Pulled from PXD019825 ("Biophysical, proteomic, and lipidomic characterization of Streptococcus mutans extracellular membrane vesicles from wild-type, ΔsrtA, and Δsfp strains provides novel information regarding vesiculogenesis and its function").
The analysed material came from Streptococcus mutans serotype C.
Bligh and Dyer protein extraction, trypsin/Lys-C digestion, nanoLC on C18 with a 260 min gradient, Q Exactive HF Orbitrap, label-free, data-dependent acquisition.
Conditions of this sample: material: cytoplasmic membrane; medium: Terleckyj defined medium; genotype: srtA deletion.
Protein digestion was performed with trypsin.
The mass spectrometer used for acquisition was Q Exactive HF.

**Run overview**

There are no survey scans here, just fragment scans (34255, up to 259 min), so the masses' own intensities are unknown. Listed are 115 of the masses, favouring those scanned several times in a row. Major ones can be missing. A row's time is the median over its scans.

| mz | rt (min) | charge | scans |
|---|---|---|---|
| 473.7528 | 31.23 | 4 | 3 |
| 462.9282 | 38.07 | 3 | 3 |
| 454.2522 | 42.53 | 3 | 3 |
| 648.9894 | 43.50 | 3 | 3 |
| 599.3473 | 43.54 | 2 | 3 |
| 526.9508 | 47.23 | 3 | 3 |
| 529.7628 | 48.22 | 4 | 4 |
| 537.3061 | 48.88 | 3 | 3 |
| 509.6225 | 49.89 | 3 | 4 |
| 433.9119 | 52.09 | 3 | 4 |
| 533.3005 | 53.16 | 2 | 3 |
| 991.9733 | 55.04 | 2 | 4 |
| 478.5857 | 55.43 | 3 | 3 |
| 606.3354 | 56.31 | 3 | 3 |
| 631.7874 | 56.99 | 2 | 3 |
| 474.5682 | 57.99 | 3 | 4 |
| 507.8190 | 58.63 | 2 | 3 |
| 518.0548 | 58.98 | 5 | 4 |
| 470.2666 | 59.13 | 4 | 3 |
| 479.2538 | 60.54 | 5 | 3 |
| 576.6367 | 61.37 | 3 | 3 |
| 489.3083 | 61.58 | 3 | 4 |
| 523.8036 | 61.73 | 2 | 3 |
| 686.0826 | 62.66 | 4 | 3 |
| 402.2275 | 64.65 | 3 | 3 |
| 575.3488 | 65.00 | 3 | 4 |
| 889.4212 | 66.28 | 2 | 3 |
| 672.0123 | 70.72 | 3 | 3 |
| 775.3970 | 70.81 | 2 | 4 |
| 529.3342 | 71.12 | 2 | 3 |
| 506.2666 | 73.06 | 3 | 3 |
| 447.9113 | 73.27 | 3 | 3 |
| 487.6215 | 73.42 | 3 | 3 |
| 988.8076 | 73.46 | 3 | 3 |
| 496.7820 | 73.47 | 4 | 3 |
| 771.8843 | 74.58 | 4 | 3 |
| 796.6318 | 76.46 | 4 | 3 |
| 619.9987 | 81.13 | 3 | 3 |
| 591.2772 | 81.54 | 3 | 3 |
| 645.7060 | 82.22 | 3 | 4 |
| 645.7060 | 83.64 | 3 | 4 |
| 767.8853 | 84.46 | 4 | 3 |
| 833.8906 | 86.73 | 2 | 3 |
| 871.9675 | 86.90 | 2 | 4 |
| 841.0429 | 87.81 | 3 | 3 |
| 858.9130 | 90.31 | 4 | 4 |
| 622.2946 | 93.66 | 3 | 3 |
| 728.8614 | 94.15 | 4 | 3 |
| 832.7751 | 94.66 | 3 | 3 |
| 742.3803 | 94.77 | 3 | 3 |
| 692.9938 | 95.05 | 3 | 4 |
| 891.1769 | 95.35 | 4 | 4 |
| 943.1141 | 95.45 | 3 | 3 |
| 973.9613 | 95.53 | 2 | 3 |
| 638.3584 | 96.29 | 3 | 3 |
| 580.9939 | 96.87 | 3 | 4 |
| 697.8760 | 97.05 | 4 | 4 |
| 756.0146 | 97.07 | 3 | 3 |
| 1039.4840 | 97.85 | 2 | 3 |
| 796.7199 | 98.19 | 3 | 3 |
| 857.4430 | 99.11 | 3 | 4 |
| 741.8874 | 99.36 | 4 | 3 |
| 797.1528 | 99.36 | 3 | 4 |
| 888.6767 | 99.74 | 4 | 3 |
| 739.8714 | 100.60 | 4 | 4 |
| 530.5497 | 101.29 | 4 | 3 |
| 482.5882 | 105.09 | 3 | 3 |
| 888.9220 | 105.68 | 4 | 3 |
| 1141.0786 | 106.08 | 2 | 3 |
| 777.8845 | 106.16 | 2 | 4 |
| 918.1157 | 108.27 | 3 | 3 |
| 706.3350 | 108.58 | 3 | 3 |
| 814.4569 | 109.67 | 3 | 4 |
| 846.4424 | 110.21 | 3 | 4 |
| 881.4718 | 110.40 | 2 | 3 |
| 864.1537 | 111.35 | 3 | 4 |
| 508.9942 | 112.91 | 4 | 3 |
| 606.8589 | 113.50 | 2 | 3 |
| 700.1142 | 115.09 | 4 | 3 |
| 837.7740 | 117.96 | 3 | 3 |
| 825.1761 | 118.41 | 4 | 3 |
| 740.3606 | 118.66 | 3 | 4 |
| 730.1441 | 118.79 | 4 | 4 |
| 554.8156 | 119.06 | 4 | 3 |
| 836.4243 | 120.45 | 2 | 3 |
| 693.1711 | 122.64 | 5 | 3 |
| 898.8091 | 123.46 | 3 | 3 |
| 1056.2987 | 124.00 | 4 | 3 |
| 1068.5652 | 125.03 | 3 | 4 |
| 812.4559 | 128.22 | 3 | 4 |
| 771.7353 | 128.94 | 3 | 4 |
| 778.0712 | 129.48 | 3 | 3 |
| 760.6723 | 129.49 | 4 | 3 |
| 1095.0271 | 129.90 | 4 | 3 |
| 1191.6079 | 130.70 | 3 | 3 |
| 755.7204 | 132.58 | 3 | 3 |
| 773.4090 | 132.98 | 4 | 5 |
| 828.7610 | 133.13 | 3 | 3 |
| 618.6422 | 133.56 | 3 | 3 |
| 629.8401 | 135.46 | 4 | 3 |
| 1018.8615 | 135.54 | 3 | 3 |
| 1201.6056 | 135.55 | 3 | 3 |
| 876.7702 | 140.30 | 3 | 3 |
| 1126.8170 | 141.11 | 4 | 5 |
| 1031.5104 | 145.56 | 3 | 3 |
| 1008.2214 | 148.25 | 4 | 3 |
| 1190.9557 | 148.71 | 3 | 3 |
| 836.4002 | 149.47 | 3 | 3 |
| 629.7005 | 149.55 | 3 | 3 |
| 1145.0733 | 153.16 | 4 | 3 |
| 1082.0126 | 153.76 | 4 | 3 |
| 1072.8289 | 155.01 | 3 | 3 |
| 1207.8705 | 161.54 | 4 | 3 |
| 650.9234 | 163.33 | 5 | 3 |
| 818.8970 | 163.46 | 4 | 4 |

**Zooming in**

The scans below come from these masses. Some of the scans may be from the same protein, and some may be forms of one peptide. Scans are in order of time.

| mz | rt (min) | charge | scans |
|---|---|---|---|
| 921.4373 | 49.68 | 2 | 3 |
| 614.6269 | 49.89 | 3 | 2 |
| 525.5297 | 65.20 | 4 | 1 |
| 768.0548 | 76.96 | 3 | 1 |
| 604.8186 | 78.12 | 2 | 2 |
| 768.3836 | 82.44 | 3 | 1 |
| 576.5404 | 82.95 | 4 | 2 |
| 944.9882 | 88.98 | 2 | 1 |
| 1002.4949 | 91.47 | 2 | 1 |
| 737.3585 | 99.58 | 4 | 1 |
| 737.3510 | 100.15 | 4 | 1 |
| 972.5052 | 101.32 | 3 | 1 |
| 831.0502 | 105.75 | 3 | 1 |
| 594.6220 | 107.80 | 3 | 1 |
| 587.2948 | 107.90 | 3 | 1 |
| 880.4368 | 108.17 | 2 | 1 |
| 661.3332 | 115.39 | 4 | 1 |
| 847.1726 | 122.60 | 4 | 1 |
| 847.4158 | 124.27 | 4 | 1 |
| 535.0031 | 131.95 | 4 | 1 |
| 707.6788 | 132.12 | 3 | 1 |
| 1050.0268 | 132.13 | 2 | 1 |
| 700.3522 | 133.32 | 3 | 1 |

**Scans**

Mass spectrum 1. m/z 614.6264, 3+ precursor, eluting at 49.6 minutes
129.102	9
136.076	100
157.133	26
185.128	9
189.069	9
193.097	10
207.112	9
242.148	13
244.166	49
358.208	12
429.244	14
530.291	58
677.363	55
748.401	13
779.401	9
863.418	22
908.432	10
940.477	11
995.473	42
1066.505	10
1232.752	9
Matches:
1. ALGAQSGSSGYDAFTANPK - 0.99
From: ABC transporter, glutamine binding protein (SMU_1177c, Q8DTY4)
Explained peaks: Y immonium (136.076), y5 (530.291), y6 (677.363), y2 (244.166), a2 (157.133), y8 (863.418), y4 (429.244), y7 (748.401), b3 (242.148), y3 (358.208), y10-NH3 (1066.505), y1-H2O (129.102), b2 (185.128)

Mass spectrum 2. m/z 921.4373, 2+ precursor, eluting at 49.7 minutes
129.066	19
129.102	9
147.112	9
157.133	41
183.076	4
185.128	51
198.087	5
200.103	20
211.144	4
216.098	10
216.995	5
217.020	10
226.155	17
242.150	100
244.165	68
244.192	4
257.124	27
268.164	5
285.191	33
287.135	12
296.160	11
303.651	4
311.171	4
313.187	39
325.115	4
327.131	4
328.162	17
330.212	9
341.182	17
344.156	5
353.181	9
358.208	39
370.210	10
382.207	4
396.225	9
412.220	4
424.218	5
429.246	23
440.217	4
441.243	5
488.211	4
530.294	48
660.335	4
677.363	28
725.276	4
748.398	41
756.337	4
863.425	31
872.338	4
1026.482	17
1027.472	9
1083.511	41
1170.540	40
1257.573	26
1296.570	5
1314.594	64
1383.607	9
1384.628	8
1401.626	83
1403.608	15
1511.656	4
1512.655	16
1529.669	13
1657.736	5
Same neutral mass as scan 1, at another charge and at about the same time. The peaks in common include that scan's b3, y2, y3, y4, y5, y6, y7 and y8.
Matches:
1. ALGAQSGSSGYDAFTANPK - 0.99
From: ABC transporter, glutamine binding protein (SMU_1177c, Q8DTY4)
Explained peaks: b3 (242.150), y14 (1401.626), y2 (244.165), y13 (1314.594), b2 (185.128), y5 (530.294), y7 (748.398), y10 (1083.511), a2 (157.133), y11 (1170.540), y3 (358.208), b4 (313.187), a4 (285.191), y8 (863.425), y6 (677.363), int. GAQ (257.124), y12 (1257.573), y4 (429.246), int. AQ (200.103), int. GA (129.066), y3-NH3 (341.182), y2-H2O (226.155), y9 (1026.482), y15-NH3 (1512.655), int. AQS (287.135), int. QS (216.098), int. LGAQ (370.210), y14-H2O (1383.607), y1-H2O (129.102), y1 (147.112), b5 (441.243), int. QS-H2O (198.087), y17 (1657.736), b5-NH3 (424.218), int. GAQS (344.156), y4-NH3 (412.220), y15-H2O^2 (756.337), y6-NH3 (660.335)

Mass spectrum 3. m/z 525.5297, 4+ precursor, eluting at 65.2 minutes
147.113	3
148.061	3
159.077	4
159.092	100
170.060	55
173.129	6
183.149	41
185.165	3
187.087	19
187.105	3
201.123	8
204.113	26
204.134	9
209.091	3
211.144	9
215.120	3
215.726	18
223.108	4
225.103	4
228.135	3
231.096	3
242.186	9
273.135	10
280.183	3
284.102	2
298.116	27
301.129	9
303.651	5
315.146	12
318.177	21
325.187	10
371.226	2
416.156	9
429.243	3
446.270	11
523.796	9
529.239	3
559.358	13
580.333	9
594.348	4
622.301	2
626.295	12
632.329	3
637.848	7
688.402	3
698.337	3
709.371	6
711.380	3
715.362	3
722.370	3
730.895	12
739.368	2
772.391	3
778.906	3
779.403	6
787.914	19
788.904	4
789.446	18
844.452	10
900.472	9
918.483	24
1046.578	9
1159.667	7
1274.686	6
Matches:
1. WQPINWDLKETELKNGK - 0.99
From: ABC transporter, glutamine binding protein (SMU_1177c, Q8DTY4)
Explained peaks: W immonium (159.092), int. PI-CO (183.149), b2-NH3 (298.116), y8 (918.483), y3 (318.177), y13^2 (787.914), y7 (789.446), y5 (559.358), y12^2 (730.895), int. PINWD (626.295), b2 (315.146), y4 (446.270), int. PIN (325.187), int. NW-CO (273.135), y14^2 (844.452), int. LK (242.186), y10^2 (580.333), int. NW (301.129), y9 (1046.578), int. NWD (416.156), int. PI (211.144), y2 (204.134), y8-H2O (900.472), y9^2 (523.796), y10 (1159.667), y11^2 (637.848), y13-NH3^2 (779.403), y11 (1274.686), y4-NH3 (429.243), y1 (147.113), y12-NH3^2 (722.370), y2-NH3 (187.105), int. IN (228.135), y6 (688.402), int. INWD (529.239), y5^2 (280.183), y13-H2O^2 (778.906), int. ET (231.096), int. LKE (371.226), b5-NH3 (622.301)

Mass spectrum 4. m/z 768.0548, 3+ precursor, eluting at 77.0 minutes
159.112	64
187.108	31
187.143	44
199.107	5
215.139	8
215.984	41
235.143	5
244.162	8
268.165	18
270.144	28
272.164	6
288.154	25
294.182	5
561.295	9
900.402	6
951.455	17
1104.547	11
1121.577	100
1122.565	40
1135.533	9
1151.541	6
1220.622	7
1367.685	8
Matches:
1. SVTIGFDNTFVPMGFKDKNGK - 0.90
From: ABC transporter, glutamine binding protein (SMU_1177c, Q8DTY4)
Explained peaks: y10 (1121.577), a2 (159.112), int. TI-CO (187.143), b2 (187.108), b3-H2O (270.144), b3 (288.154), y17^2 (951.455), y10-NH3 (1104.547), y5 (561.295), y12 (1367.685), int. TI (215.139), y11 (1220.622)

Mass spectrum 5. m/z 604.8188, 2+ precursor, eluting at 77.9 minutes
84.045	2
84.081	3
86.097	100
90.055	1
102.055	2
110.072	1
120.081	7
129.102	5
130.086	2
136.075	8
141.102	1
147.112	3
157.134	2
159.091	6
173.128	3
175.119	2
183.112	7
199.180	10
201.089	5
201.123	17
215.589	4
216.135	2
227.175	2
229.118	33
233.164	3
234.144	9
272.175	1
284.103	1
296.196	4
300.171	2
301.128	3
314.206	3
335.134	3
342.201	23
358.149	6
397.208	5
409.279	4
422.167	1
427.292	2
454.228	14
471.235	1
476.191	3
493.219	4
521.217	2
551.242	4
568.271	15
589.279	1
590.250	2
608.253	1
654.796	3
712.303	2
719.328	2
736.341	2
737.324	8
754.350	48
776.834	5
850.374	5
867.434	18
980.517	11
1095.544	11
Matches:
1. IDLIWNGYSK - 0.99
From: ABC transporter, glutamine binding protein (SMU_1177c, Q8DTY4)
Explained peaks: L/I immonium (86.097), y6 (754.350), b2 (229.118), b3 (342.201), y7 (867.434), a2 (201.123), y5 (568.271), y4 (454.228), y8 (980.517), y9 (1095.544), int. LI-CO (199.180), y2 (234.144), Y immonium (136.075), y6-NH3 (737.324), W immonium (159.091), int. WNG (358.149), y1-H2O (129.102), y3 (397.208), y5-NH3 (551.242), y1 (147.112), a3 (314.206), K-NH3 immonium (84.081), int. WN (301.128), int. NGY (335.134), int. LI (227.175), y6-H2O (736.341), y2-H2O (216.135), int. IW (300.171), int. WNGY (521.217), y1-NH3 (130.086), int. IW-CO (272.175), int. NGYS (422.167), int. IWNG (471.235)

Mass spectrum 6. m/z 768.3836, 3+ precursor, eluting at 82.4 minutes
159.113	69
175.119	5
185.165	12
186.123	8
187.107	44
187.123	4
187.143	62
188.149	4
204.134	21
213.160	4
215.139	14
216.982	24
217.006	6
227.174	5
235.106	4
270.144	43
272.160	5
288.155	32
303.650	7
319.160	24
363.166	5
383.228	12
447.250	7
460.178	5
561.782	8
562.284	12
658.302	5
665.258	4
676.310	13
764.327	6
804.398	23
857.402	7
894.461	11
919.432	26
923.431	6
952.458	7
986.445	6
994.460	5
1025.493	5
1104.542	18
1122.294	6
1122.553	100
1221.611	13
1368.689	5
Compared with scan 4, the neutral mass is about 0.99 Da heavier. Recurring here: scan 4's b2 and b3. Moved by the same mass: scan 4's y5 to 562.284, y10 to 1122.553, y11 to 1221.611, y12 to 1368.689.
Matches:
1. SVTIGFDNTFVPMGFKDKN(+0.98)GK - 0.99
From: ABC transporter, glutamine binding protein (SMU_1177c, Q8DTY4)
Explained peaks: y10 (1122.553), a2 (159.113), int. TI-CO (187.143), b2 (187.107), b3-H2O (270.144), b3 (288.155), y3 (319.160), y2 (204.134), y10-H2O (1104.542), int. TI (215.139), y11 (1221.611), int. PMGFKD (676.310), y5 (562.284), b4-H2O (383.228), y8 (894.461), y2-H2O (186.123), y10^2 (561.782), y4 (447.250), y16^2 (923.431), int. NTF (363.166), y12 (1368.689), y9 (1025.493), int. TIG (272.160)

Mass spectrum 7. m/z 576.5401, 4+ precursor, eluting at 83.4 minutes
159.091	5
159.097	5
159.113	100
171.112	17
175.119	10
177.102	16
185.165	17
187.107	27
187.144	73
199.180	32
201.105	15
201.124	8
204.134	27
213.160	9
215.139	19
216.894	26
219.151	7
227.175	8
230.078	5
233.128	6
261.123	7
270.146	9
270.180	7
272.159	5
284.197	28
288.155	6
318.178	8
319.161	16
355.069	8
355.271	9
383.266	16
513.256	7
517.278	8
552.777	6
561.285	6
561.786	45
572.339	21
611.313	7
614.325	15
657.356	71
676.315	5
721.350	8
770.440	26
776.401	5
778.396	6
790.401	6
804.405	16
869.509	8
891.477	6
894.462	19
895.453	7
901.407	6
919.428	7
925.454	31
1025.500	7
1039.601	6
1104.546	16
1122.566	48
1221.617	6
The same neutral mass as scan 6, at another charge. The peaks in common include that scan's b3, y2, y3, y8, y9, y10, y10^2 and y11.
Matches:
1. SVTIGFDNTFVPMGFKDKN(+0.98)GK - 0.85
From: ABC transporter, glutamine binding protein (SMU_1177c, Q8DTY4)
Explained peaks: a2 (159.113), y10 (1122.566), y10^2 (561.786), b2 (187.107), y2 (204.134), y8 (894.462), y10-H2O (1104.546), y3 (319.161), b3-H2O (270.146), int. IGF (318.178), y9^2 (513.256), y11^2 (611.313), y9 (1025.500), y10-H2O^2 (552.777), b3 (288.155), y11 (1221.617), int. PMGFK (561.285), int. PMGFKD (676.315), int. TIG (272.159)

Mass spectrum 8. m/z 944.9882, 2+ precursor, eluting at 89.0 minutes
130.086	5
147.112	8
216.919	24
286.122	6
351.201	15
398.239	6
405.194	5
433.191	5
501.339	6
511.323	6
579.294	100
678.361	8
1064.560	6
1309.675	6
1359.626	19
Matches:
1. KSVTIGFDNTFVPMGFK as its M+1 isotope - 0.90
From: ABC transporter, glutamine binding protein (SMU_1177c, Q8DTY4)
Explained peaks: y5 (579.294), y12 (1359.626), y3 (351.201), y6 (678.361), y1 (147.112), b12 (1309.675), b5-H2O (511.323), int. PMG (286.122), b4-H2O (398.239), int. PMGF (433.191), y1-NH3 (130.086)

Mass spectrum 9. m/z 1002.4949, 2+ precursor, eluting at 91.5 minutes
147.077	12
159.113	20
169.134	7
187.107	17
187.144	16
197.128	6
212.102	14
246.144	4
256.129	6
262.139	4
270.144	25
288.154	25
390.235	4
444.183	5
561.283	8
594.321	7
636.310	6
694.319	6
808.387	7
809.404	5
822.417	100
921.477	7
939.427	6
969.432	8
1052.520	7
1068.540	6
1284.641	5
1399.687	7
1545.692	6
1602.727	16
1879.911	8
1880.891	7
Matches:
1. SVTIGFDN(+0.98)TFVPMGFKDK - 0.80
2. SVTIGFDNTFVPMGFKDK as its M+1 isotope - 0.10
From: ABC transporter, glutamine binding protein (SMU_1177c, Q8DTY4)
Explained peaks (top candidate): y7 (822.417), b3 (288.154), b3-H2O (270.144), a2 (159.113), b2 (187.107), int. PMGFK (561.283), y5 (594.321), int. VP-CO (169.134), y8 (921.477), int. VP (197.128), y9 (1068.540), y11 (1284.641), y3 (390.235), y2 (262.139)

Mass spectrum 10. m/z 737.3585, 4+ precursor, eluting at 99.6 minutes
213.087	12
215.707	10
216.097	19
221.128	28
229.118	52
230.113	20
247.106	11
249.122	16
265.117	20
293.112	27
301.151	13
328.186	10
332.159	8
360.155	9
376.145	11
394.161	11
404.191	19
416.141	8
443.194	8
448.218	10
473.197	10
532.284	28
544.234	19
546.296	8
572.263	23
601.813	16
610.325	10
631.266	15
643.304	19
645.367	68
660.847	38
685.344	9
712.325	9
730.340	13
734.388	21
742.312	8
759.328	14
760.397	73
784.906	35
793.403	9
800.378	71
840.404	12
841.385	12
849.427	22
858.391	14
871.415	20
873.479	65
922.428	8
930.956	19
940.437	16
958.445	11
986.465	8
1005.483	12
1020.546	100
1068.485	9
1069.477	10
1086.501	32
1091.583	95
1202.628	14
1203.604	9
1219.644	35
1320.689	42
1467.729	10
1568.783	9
Matches:
1. DIVKDNDASQYETFTQAFIDLKNDR - 0.99
From: ABC transporter, glutamine binding protein (SMU_1177c, Q8DTY4)
Explained peaks: y8 (1020.546), y9 (1091.583), y6 (760.397), b7 (800.378), y5 (645.367), y7 (873.479), b2 (229.118), y11 (1320.689), y11^2 (660.847), y10 (1219.644), y13^2 (784.906), b10 (1086.501), int. TF-CO (221.128), y4 (532.284), int. YE (293.112), y14^2 (849.427), y12^2 (734.388), int. TQ (230.113), b8 (871.415), int. YE-CO (265.117), y15^2 (930.956), y3 (404.191), int. SQ (216.097), b9-H2O (940.437), int. TF (249.122), y10-NH3^2 (601.813), int. TQA (301.151), b9 (958.445), int. YET (394.161), int. KDND (473.197), y10^2 (610.325), b10-NH3 (1069.477), b3 (328.186), int. FTQA (448.218), b10-H2O (1068.485), y9^2 (546.296), int. DNDA (416.141)

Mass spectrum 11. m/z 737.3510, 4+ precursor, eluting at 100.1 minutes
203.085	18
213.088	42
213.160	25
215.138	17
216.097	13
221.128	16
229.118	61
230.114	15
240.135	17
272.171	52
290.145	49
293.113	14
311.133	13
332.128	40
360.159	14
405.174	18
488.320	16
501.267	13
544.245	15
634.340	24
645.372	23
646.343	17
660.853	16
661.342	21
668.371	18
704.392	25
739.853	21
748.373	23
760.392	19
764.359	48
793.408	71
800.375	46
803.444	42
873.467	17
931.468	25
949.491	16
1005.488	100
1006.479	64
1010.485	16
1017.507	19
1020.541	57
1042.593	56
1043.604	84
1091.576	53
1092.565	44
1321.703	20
Same precursor as scan 10. Shared peaks include that scan's b2, b7, y5, y6, y7, y8, y9 and y11^2.
Matches:
1. DIVKDNDASQYETFTQAFIDLKNDR - 0.90
From: ABC transporter, glutamine binding protein (SMU_1177c, Q8DTY4)
Explained peaks: b2 (229.118), y8 (1020.541), y9 (1091.576), y2 (290.145), b7 (800.375), y5 (645.372), y6 (760.392), y7 (873.467), y11^2 (660.853)

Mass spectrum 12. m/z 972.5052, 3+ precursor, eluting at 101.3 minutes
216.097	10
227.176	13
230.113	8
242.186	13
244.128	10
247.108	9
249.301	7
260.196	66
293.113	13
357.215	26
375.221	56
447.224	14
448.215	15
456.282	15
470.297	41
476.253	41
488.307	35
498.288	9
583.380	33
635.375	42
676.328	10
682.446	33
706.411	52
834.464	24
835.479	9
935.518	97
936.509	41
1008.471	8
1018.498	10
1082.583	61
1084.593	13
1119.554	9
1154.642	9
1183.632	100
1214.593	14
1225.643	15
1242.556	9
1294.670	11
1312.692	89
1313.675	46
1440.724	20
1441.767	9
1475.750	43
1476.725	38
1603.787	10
Matches:
1. ILKDIVKDNDASQYETFTQAFIDLK - 0.99
From: ABC transporter, glutamine binding protein (SMU_1177c, Q8DTY4)
Explained peaks: y10 (1183.632), y8 (935.518), b12 (1312.692), y2 (260.196), y9 (1082.583), y3 (375.221), y6 (706.411), y12 (1475.750), y5 (635.375), b4 (470.297), y4 (488.307), b6 (682.446), b5 (583.380), y3-H2O (357.215), y7 (834.464), int. FTQA (448.215), int. KDIV (456.282), int. AFID (447.224), b21^2 (1214.593), b2 (227.176), y2-H2O (242.186), int. YE (293.113), y11-H2O (1294.670), int. KD (244.128), int. SQ (216.097), y13 (1603.787), b10 (1154.642), int. TQ (230.113)

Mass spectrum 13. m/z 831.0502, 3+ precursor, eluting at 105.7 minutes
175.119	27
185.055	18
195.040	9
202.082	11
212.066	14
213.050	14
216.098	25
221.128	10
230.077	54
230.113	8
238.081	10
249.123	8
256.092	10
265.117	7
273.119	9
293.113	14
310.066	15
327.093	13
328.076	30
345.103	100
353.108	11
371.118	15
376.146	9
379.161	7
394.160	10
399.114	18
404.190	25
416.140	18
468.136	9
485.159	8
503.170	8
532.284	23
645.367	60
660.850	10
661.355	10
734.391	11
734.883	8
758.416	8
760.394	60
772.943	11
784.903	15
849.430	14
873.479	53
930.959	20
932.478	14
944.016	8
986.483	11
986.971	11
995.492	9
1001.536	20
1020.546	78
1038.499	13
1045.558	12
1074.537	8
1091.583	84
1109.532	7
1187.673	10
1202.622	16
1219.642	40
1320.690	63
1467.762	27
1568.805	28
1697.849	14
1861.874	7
Compared with scan 11, this peptide measures about 455.25 Da lighter. Recurring here: that scan's y5, y6, y7, y8, y9 and y11^2.
Matches:
1. DNDASQYETFTQAFIDLKNDR - 0.99
From: ABC transporter, glutamine binding protein (SMU_1177c, Q8DTY4)
Explained peaks: b3 (345.103), y9 (1091.583), y8 (1020.546), y11 (1320.690), y5 (645.367), y6 (760.394), b2 (230.077), y7 (873.479), y10 (1219.642), b3-NH3 (328.076), y13 (1568.805), y1 (175.119), y12 (1467.762), int. SQ (216.098), y3 (404.190), y4 (532.284), y15^2 (930.959), b4 (416.140), b4-NH3 (399.114), y10-NH3 (1202.622), y13^2 (784.903), b2-H2O (212.066), y14^2 (849.430), y14 (1697.849), int. YE (293.113), b2-NH3 (213.050), y17^2 (1038.499), b3-H2O (327.093), a2 (202.082), y16-NH3^2 (986.483), int. TF-CO (221.128), int. YET (394.160), y11^2+i (661.355), y11^2 (660.850), y2-NH3 (273.119), int. TF (249.123), int. TQ (230.113), b5 (503.170), b5-H2O (485.159), int. SQY (379.161), int. YE-CO (265.117)

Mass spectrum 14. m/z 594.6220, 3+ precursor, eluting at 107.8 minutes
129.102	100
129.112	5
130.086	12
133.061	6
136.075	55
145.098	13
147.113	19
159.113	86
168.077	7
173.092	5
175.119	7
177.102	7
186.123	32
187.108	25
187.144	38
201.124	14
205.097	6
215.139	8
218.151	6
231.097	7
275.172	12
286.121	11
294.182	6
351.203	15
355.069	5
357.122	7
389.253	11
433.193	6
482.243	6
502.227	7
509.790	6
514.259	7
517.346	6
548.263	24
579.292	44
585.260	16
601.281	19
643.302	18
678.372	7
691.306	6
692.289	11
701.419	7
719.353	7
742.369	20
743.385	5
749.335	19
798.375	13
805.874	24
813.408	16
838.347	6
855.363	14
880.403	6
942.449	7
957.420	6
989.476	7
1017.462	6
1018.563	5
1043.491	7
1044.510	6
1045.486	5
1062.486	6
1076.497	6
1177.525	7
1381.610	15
Matches:
1. SVTIGFDNTFVPMGFK with a sodium ion in place of a proton (+21.982 Da); the site is not settled - 0.90
From: ABC transporter, glutamine binding protein (SMU_1177c, Q8DTY4)
Explained peaks: y1-H2O (129.102), a2 (159.113), y5 (579.292), b2 (187.108), y1 (147.113), y12 (1381.610), y3 (351.203), y14^2 (798.375), y1-NH3 (130.086), int. PMG (286.121), y10 (1177.525), y6 (678.372), y12^2 (691.306), y4 (482.243), y2 (294.182), b9 (957.420)

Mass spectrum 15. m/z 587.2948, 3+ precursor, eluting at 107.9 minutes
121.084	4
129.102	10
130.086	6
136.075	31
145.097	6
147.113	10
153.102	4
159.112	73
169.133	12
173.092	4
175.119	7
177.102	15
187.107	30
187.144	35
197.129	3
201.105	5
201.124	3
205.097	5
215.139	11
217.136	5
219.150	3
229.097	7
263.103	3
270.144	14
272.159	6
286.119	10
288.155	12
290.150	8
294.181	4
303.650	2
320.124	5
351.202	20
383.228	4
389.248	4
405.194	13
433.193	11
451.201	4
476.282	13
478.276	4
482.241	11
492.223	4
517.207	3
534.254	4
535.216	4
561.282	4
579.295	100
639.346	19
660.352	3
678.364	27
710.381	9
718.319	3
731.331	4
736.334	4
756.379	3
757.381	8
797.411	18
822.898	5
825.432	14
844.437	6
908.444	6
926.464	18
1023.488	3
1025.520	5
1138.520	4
Relative to scan 14, this peptide measures about 21.98 Da lighter. The peaks in common include scan 14's b2, y1, y2, y3, y4, y5 and y6.
Matches:
1. SVTIGFDNTFVPMGFK - 0.99
From: ABC transporter, glutamine binding protein (SMU_1177c, Q8DTY4)
Explained peaks: y5 (579.295), a2 (159.112), int. TI-CO (187.144), b2 (187.107), y6 (678.364), y3 (351.202), int. GF-CO (177.102), b3-H2O (270.144), y7 (825.432), int. VP-CO (169.133), b3 (288.155), int. TI (215.139), y4 (482.241), y1-H2O (129.102), y1 (147.113), int. PMG (286.119), y5^2 (290.150), y1-NH3 (130.086), int. TIG (272.159), int. GF (205.097), int. GFD (320.124), y2 (294.181), b4-H2O (383.228), y10-NH3 (1138.520), int. FD (263.103), y9-NH3 (1023.488), int. VP (197.129), int. VT (201.124)
Probably co-isolated: TALGDFMVESAYSTLR (3+, m/z 587.62): b2 (173.092), y1 (175.119), y3 (389.248), y4 (476.282), y5 (639.346), y6 (710.381), b7 (736.334), y7 (797.411), y9 (1025.520)

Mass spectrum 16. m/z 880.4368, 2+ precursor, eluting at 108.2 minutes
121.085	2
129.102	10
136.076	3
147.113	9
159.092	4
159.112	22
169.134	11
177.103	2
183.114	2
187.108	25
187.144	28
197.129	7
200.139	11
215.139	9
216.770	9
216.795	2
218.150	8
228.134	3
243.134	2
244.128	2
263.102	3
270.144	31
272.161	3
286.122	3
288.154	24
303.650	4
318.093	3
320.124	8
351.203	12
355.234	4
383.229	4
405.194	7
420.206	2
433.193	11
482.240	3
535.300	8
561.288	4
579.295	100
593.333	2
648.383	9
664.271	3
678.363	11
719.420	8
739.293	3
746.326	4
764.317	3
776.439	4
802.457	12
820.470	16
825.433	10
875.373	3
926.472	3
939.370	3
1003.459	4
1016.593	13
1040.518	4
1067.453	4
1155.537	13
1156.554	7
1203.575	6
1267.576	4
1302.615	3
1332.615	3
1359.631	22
The same neutral mass as scan 15, at another charge and at about the same time. Recurring here: scan 15's b2, b3, y1, y3, y4, y5, y6 and y7.
Matches:
1. SVTIGFDNTFVPMGFK - 0.99
From: ABC transporter, glutamine binding protein (SMU_1177c, Q8DTY4)
Explained peaks: y5 (579.295), b3-H2O (270.144), int. TI-CO (187.144), b2 (187.108), b3 (288.154), a2 (159.112), y12 (1359.631), y10 (1155.537), y3 (351.203), y6 (678.363), int. VP-CO (169.134), y7 (825.433), y1-H2O (129.102), int. TI (215.139), y1 (147.113), int. GFD (320.124), int. VP (197.129), y9 (1040.518), b4-H2O (383.229), int. FD (263.102), y8 (926.472), y11 (1302.615), y4 (482.240), int. PMG (286.122), int. TIG (272.161)
Probably co-isolated: NLGIHIATPVFDGATSDDLWETVKEAGM(+15.99)DSDAK (4+, m/z 880.66): y2 (218.150), b2 (228.134), y4 (420.206), b5 (535.300), b6 (648.383), b7 (719.420), y7 (739.293), b8 (820.470), y9 (939.370), y12 (1267.576)

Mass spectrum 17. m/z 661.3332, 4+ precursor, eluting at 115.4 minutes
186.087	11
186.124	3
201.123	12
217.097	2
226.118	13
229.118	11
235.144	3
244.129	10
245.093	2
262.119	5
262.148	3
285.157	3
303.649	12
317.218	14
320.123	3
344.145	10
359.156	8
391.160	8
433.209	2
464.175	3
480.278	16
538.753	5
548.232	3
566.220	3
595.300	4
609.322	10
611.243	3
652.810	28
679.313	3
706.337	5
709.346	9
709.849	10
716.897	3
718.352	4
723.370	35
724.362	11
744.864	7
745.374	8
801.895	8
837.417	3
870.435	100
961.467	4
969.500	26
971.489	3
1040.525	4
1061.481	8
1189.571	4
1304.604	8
Matches:
1. DKN(+0.98)GKNVGFDIDLANAVFNEYGIK - 0.95
From: ABC transporter, glutamine binding protein (SMU_1177c, Q8DTY4)
Explained peaks: y7 (870.435), y6 (723.370), b12^2 (652.810), y8 (969.500), y4 (480.278), y3 (317.218), b2-H2O (226.118), int. DI-CO (201.123), int. DI (229.118), int. AN (186.087), y5 (609.322), int. DID (344.145), b2 (244.129), b13^2+i (709.849), b13^2 (709.346), b12 (1304.604), b3 (359.156), b15^2 (801.895), int. FNE (391.160), b14^2 (744.864), b10^2 (538.753), y6-NH3 (706.337), int. FN (262.119), b11^2 (595.300), b11 (1189.571), b9 (961.467), y13-H2O^2 (718.352), y9 (1040.525), b16^2 (837.417), int. NEYG (464.175), int. NAV (285.157), int. GFD (320.123), int. GK (186.124), int. GFDI (433.209)

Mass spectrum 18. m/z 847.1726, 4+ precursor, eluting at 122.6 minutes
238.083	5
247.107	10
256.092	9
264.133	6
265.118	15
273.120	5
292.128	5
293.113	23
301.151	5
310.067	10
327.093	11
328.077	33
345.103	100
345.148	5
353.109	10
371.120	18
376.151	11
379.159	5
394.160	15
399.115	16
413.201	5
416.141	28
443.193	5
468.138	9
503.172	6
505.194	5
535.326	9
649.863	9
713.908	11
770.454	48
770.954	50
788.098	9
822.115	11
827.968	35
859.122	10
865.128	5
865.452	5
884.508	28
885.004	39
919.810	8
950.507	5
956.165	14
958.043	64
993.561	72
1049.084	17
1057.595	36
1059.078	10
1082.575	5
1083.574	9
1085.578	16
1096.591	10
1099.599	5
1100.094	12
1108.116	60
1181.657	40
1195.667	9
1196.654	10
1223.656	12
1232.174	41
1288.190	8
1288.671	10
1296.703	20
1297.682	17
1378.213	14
Compared with scan 13, this peptide measures about 894.53 Da heavier. Shared peaks include that scan's b3, b4 and b5. Moved by the same mass, divided by the ion's charge: that scan's y11^2 to 1108.116 (y19^2 here), y13^2 to 1232.174 (y21^2 here), y14^2 to 1296.703 (y22^2 here), y15^2 to 1378.213 (y23^2 here).
Matches:
1. DNDASQYETFTQAFIDLKNDRINGLLIDR - 0.99
From: ABC transporter, glutamine binding protein (SMU_1177c, Q8DTY4)
Explained peaks: b3 (345.103), y17^2 (993.561), y16^2 (958.043), y19^2 (1108.116), y13^2+i (770.954), y13^2 (770.454), y21^2 (1232.174), y20^2 (1181.657), y15^2+i (885.004), y18^2 (1057.595), y14^2 (827.968), b3-NH3 (328.077), y15^2 (884.508), b4 (416.141), int. YE (293.113), y22^2 (1296.703), y18-NH3^2 (1049.084), b4-NH3 (399.115), int. YE-CO (265.118), int. YET (394.160), y23^2 (1378.213), y21-NH3^2 (1223.656), b3-H2O (327.093), y12^2 (713.908), int. YET-H2O (376.151), y11^2 (649.863), y9^2 (535.326), y20^3 (788.098), y22-NH3^2 (1288.190), int. QY-CO (264.133), b5 (503.172), y2-NH3 (273.120), int. SQY (379.159), int. TQA (301.151), y19-NH3^2 (1099.599), int. QY (292.128)

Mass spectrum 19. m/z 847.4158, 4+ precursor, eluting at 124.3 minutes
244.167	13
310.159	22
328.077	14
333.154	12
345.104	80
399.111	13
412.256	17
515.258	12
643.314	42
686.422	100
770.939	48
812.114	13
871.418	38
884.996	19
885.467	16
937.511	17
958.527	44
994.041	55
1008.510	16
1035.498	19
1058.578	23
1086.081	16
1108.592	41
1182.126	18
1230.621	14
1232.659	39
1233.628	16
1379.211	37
Compared with scan 18, the neutral mass is about 0.97 Da heavier. The peaks in common include that scan's b3. Shifted by that mass, divided by the ion's charge: scan 18's y13^2 to 770.939, y15^2 to 884.996, y16^2 to 958.527, y17^2 to 994.041, y19^2 to 1108.592.
Matches:
1. DNDASQYETFTQAFIDLKNDRIN(+0.98)GLLIDR - 0.75
2. DNDASQYETFTQAFIDLKN(+0.98)DRINGLLIDR - 0.10
From: ABC transporter, glutamine binding protein (SMU_1177c, Q8DTY4)
Explained peaks (top candidate): y6 (686.422), b3 (345.104), y17^2 (994.041), y13^2 (770.939), y16^2 (958.527), y19^2 (1108.592), y21^2 (1232.659), y15^2 (884.996), y20^2 (1182.126), b3-NH3 (328.077), b4-NH3 (399.111)

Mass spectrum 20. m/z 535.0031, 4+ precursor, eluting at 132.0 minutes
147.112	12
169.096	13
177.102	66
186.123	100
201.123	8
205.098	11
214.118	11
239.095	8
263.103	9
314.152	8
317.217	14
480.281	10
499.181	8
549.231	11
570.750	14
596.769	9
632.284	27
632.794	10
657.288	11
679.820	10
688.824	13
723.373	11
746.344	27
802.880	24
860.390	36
Matches:
1. NVGFDIDLANAVFNEYGIK with a calcium ion in place of two protons (+37.947 Da) (unlocalised) - 0.90
From: ABC transporter, glutamine binding protein (SMU_1177c, Q8DTY4)
Explained peaks: a2 (186.123), int. GF-CO (177.102), y15^2 (860.390), y13^2 (746.344), y11^2 (632.284), y14^2 (802.880), y3 (317.217), y12^2 (688.824), y1 (147.112), b2 (214.118), int. GF (205.098), y12-H2O^2 (679.820), y4 (480.281), int. FD (263.103), y10^2 (596.769)

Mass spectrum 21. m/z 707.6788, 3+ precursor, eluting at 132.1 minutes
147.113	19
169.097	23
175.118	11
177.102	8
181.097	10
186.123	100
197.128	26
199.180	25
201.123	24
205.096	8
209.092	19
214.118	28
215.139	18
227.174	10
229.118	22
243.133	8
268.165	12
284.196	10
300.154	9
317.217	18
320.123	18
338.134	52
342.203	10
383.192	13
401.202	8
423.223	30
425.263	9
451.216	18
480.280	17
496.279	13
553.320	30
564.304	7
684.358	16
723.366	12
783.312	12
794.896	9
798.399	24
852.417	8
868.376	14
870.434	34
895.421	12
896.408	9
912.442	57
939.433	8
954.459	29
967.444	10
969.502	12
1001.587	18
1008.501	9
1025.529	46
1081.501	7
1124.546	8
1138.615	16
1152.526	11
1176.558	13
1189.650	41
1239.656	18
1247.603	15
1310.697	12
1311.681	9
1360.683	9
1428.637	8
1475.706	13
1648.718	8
Relative to scan 20, this peptide measures about 15.97 Da lighter. The peaks in common include scan 20's b2, y1, y3 and y4. Shifted by that mass, divided by the ion's charge: that scan's y14^2 to 794.896, y15^2 to 852.417.
Matches:
1. NVGFDIDLANAVFNEYGIK + a sodium ion in place of a proton (+21.982 Da) (site open) - 0.90
From: ABC transporter, glutamine binding protein (SMU_1177c, Q8DTY4)
Explained peaks: a2 (186.123), y7 (870.434), y17^2 (954.459), b2 (214.118), y1 (147.113), int. GFD (320.123), y3 (317.217), y4 (480.280), y13 (1475.706), y6 (723.366), y8 (969.502), b11 (1152.526), b9 (967.444), y14^2 (794.896), b8 (896.408), y15^2 (852.417)

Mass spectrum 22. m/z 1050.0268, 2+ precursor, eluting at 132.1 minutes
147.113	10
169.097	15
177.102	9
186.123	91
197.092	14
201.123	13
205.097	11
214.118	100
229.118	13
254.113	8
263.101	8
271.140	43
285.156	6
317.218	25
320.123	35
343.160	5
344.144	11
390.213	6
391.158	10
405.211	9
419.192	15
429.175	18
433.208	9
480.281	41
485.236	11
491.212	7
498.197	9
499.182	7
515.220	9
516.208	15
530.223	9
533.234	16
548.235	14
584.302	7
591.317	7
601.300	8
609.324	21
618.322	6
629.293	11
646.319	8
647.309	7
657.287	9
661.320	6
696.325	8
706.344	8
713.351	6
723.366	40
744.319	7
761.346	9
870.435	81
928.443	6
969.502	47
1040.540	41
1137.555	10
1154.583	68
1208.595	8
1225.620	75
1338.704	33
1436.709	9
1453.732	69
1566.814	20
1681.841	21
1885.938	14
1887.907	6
Against scan 21, the neutral mass is about 21.98 Da lighter. Recurring here: that scan's b2, y1, y3, y4, y6, y7 and y8. Shifted by that mass: that scan's y13 to 1453.732.
Matches:
1. NVGFDIDLANAVFNEYGIK - 0.99
From: ABC transporter, glutamine binding protein (SMU_1177c, Q8DTY4)
Explained peaks: b2 (214.118), a2 (186.123), y7 (870.435), y11 (1225.620), y13 (1453.732), y10 (1154.583), y8 (969.502), b3 (271.140), y4 (480.281), y9 (1040.540), y6 (723.366), int. GFD (320.123), y12 (1338.704), y3 (317.218), y5 (609.324), y15 (1681.841), y14 (1566.814), b5 (533.234), b5-NH3 (516.208), int. VGFD (419.192), b2-NH3 (197.092), y17 (1885.938), int. DI (229.118), int. DI-CO (201.123), b6-NH3 (629.293), int. DID (344.144), int. GF (205.097), y1 (147.113), y10-NH3 (1137.555), int. FNE (391.158), y13-NH3 (1436.709), int. GF-CO (177.102), int. GFDI (433.208), b5-H2O (515.220), b7 (761.346), b3-NH3 (254.113), y11-NH3 (1208.595), b6 (646.319), int. FD (263.101), y6-NH3 (706.344), b7-NH3 (744.319), int. FDID (491.212), y5-H2O (591.317), b9-NH3 (928.443), a6 (618.322), int. NAV (285.156)

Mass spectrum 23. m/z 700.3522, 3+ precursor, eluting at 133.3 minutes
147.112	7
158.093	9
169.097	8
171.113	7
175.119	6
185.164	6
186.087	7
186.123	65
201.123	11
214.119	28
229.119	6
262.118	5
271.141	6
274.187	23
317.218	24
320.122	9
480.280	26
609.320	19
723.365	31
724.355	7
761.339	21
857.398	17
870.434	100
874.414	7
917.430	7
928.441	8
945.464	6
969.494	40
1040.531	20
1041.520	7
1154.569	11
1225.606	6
Same neutral mass as scan 22, in a different charge state. The peaks in common include that scan's y4, y5, y6, y7, y8, y9, y10 and y11.
Matches:
1. NVGFDIDLANAVFNEYGIK - 0.99
From: ABC transporter, glutamine binding protein (SMU_1177c, Q8DTY4)
Explained peaks: y7 (870.434), a2 (186.123), y8 (969.494), y6 (723.365), b2 (214.119), y4 (480.280), y3 (317.218), b7 (761.339), y9 (1040.531), y5 (609.320), b8-NH3 (857.398), y10 (1154.569), int. DI-CO (201.123), int. AN-CO (158.093), int. GFD (320.122), b9-NH3 (928.441), int. AN (186.087), b8 (874.414), int. AV (171.113), y1 (147.112), b9 (945.464), y11 (1225.606), int. DI (229.119), b3 (271.141), int. FN (262.118)

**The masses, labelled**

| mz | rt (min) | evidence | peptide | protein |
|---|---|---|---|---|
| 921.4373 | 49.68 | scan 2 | ALGAQSGSSGYDAFTANPK | ABC transporter, glutamine binding protein (Q8DTY4) |
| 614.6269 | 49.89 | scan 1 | ALGAQSGSSGYDAFTANPK | ABC transporter, glutamine binding protein (Q8DTY4) |
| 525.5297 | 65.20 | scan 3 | WQPINWDLKETELKNGK | ABC transporter, glutamine binding protein (Q8DTY4) |
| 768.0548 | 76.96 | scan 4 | SVTIGFDNTFVPMGFKDKNGK | ABC transporter, glutamine binding protein (Q8DTY4) |
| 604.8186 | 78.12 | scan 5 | IDLIWNGYSK | ABC transporter, glutamine binding protein (Q8DTY4) |
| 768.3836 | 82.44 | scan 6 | SVTIGFDNTFVPMGFKDKN(+0.98)GK | ABC transporter, glutamine binding protein (Q8DTY4) |
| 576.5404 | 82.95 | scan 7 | SVTIGFDNTFVPMGFKDKN(+0.98)GK | ABC transporter, glutamine binding protein (Q8DTY4) |
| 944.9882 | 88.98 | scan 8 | KSVTIGFDNTFVPMGFK as its M+1 isotope | ABC transporter, glutamine binding protein (Q8DTY4) |
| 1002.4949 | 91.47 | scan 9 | SVTIGFDN(+0.98)TFVPMGFKDK (uncertain) | ABC transporter, glutamine binding protein (Q8DTY4) |
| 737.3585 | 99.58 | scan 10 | DIVKDNDASQYETFTQAFIDLKNDR | ABC transporter, glutamine binding protein (Q8DTY4) |
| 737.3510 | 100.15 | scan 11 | DIVKDNDASQYETFTQAFIDLKNDR | ABC transporter, glutamine binding protein (Q8DTY4) |
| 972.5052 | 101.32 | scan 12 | ILKDIVKDNDASQYETFTQAFIDLK | ABC transporter, glutamine binding protein (Q8DTY4) |
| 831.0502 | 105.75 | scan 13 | DNDASQYETFTQAFIDLKNDR | ABC transporter, glutamine binding protein (Q8DTY4) |
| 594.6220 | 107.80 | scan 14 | SVTIGFDNTFVPMGFK with a sodium ion in place of a proton (+21.982 Da); the site is not settled | ABC transporter, glutamine binding protein (Q8DTY4) |
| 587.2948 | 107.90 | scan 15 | SVTIGFDNTFVPMGFK | ABC transporter, glutamine binding protein (Q8DTY4) |
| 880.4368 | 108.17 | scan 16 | SVTIGFDNTFVPMGFK | ABC transporter, glutamine binding protein (Q8DTY4) |
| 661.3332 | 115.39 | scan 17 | DKN(+0.98)GKNVGFDIDLANAVFNEYGIK | ABC transporter, glutamine binding protein (Q8DTY4) |
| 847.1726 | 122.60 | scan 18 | DNDASQYETFTQAFIDLKNDRINGLLIDR | ABC transporter, glutamine binding protein (Q8DTY4) |
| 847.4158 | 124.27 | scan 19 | DNDASQYETFTQAFIDLKNDRIN(+0.98)GLLIDR (site uncertain) | ABC transporter, glutamine binding protein (Q8DTY4) |
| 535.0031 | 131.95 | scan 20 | NVGFDIDLANAVFNEYGIK + a calcium ion in place of two protons (+37.947 Da) (site open) | ABC transporter, glutamine binding protein (Q8DTY4) |
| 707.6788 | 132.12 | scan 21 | NVGFDIDLANAVFNEYGIK with a sodium ion in place of a proton (+21.982 Da) (unlocalised) | ABC transporter, glutamine binding protein (Q8DTY4) |
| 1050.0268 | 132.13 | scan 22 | NVGFDIDLANAVFNEYGIK | ABC transporter, glutamine binding protein (Q8DTY4) |
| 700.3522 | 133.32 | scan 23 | NVGFDIDLANAVFNEYGIK | ABC transporter, glutamine binding protein (Q8DTY4) |

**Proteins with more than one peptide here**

- Scans 1, 2, 3, 4, 5, 6, 7, 8, 9, 10, 11, 12, 13, 14, 15, 16, 17, 18, 19, 20, 21, 22 and 23: 13 peptides of ABC transporter, glutamine binding protein (SMU_1177c, Q8DTY4). These scans cover residues 40-80, 83-109 and 148-202 of its 277 residues.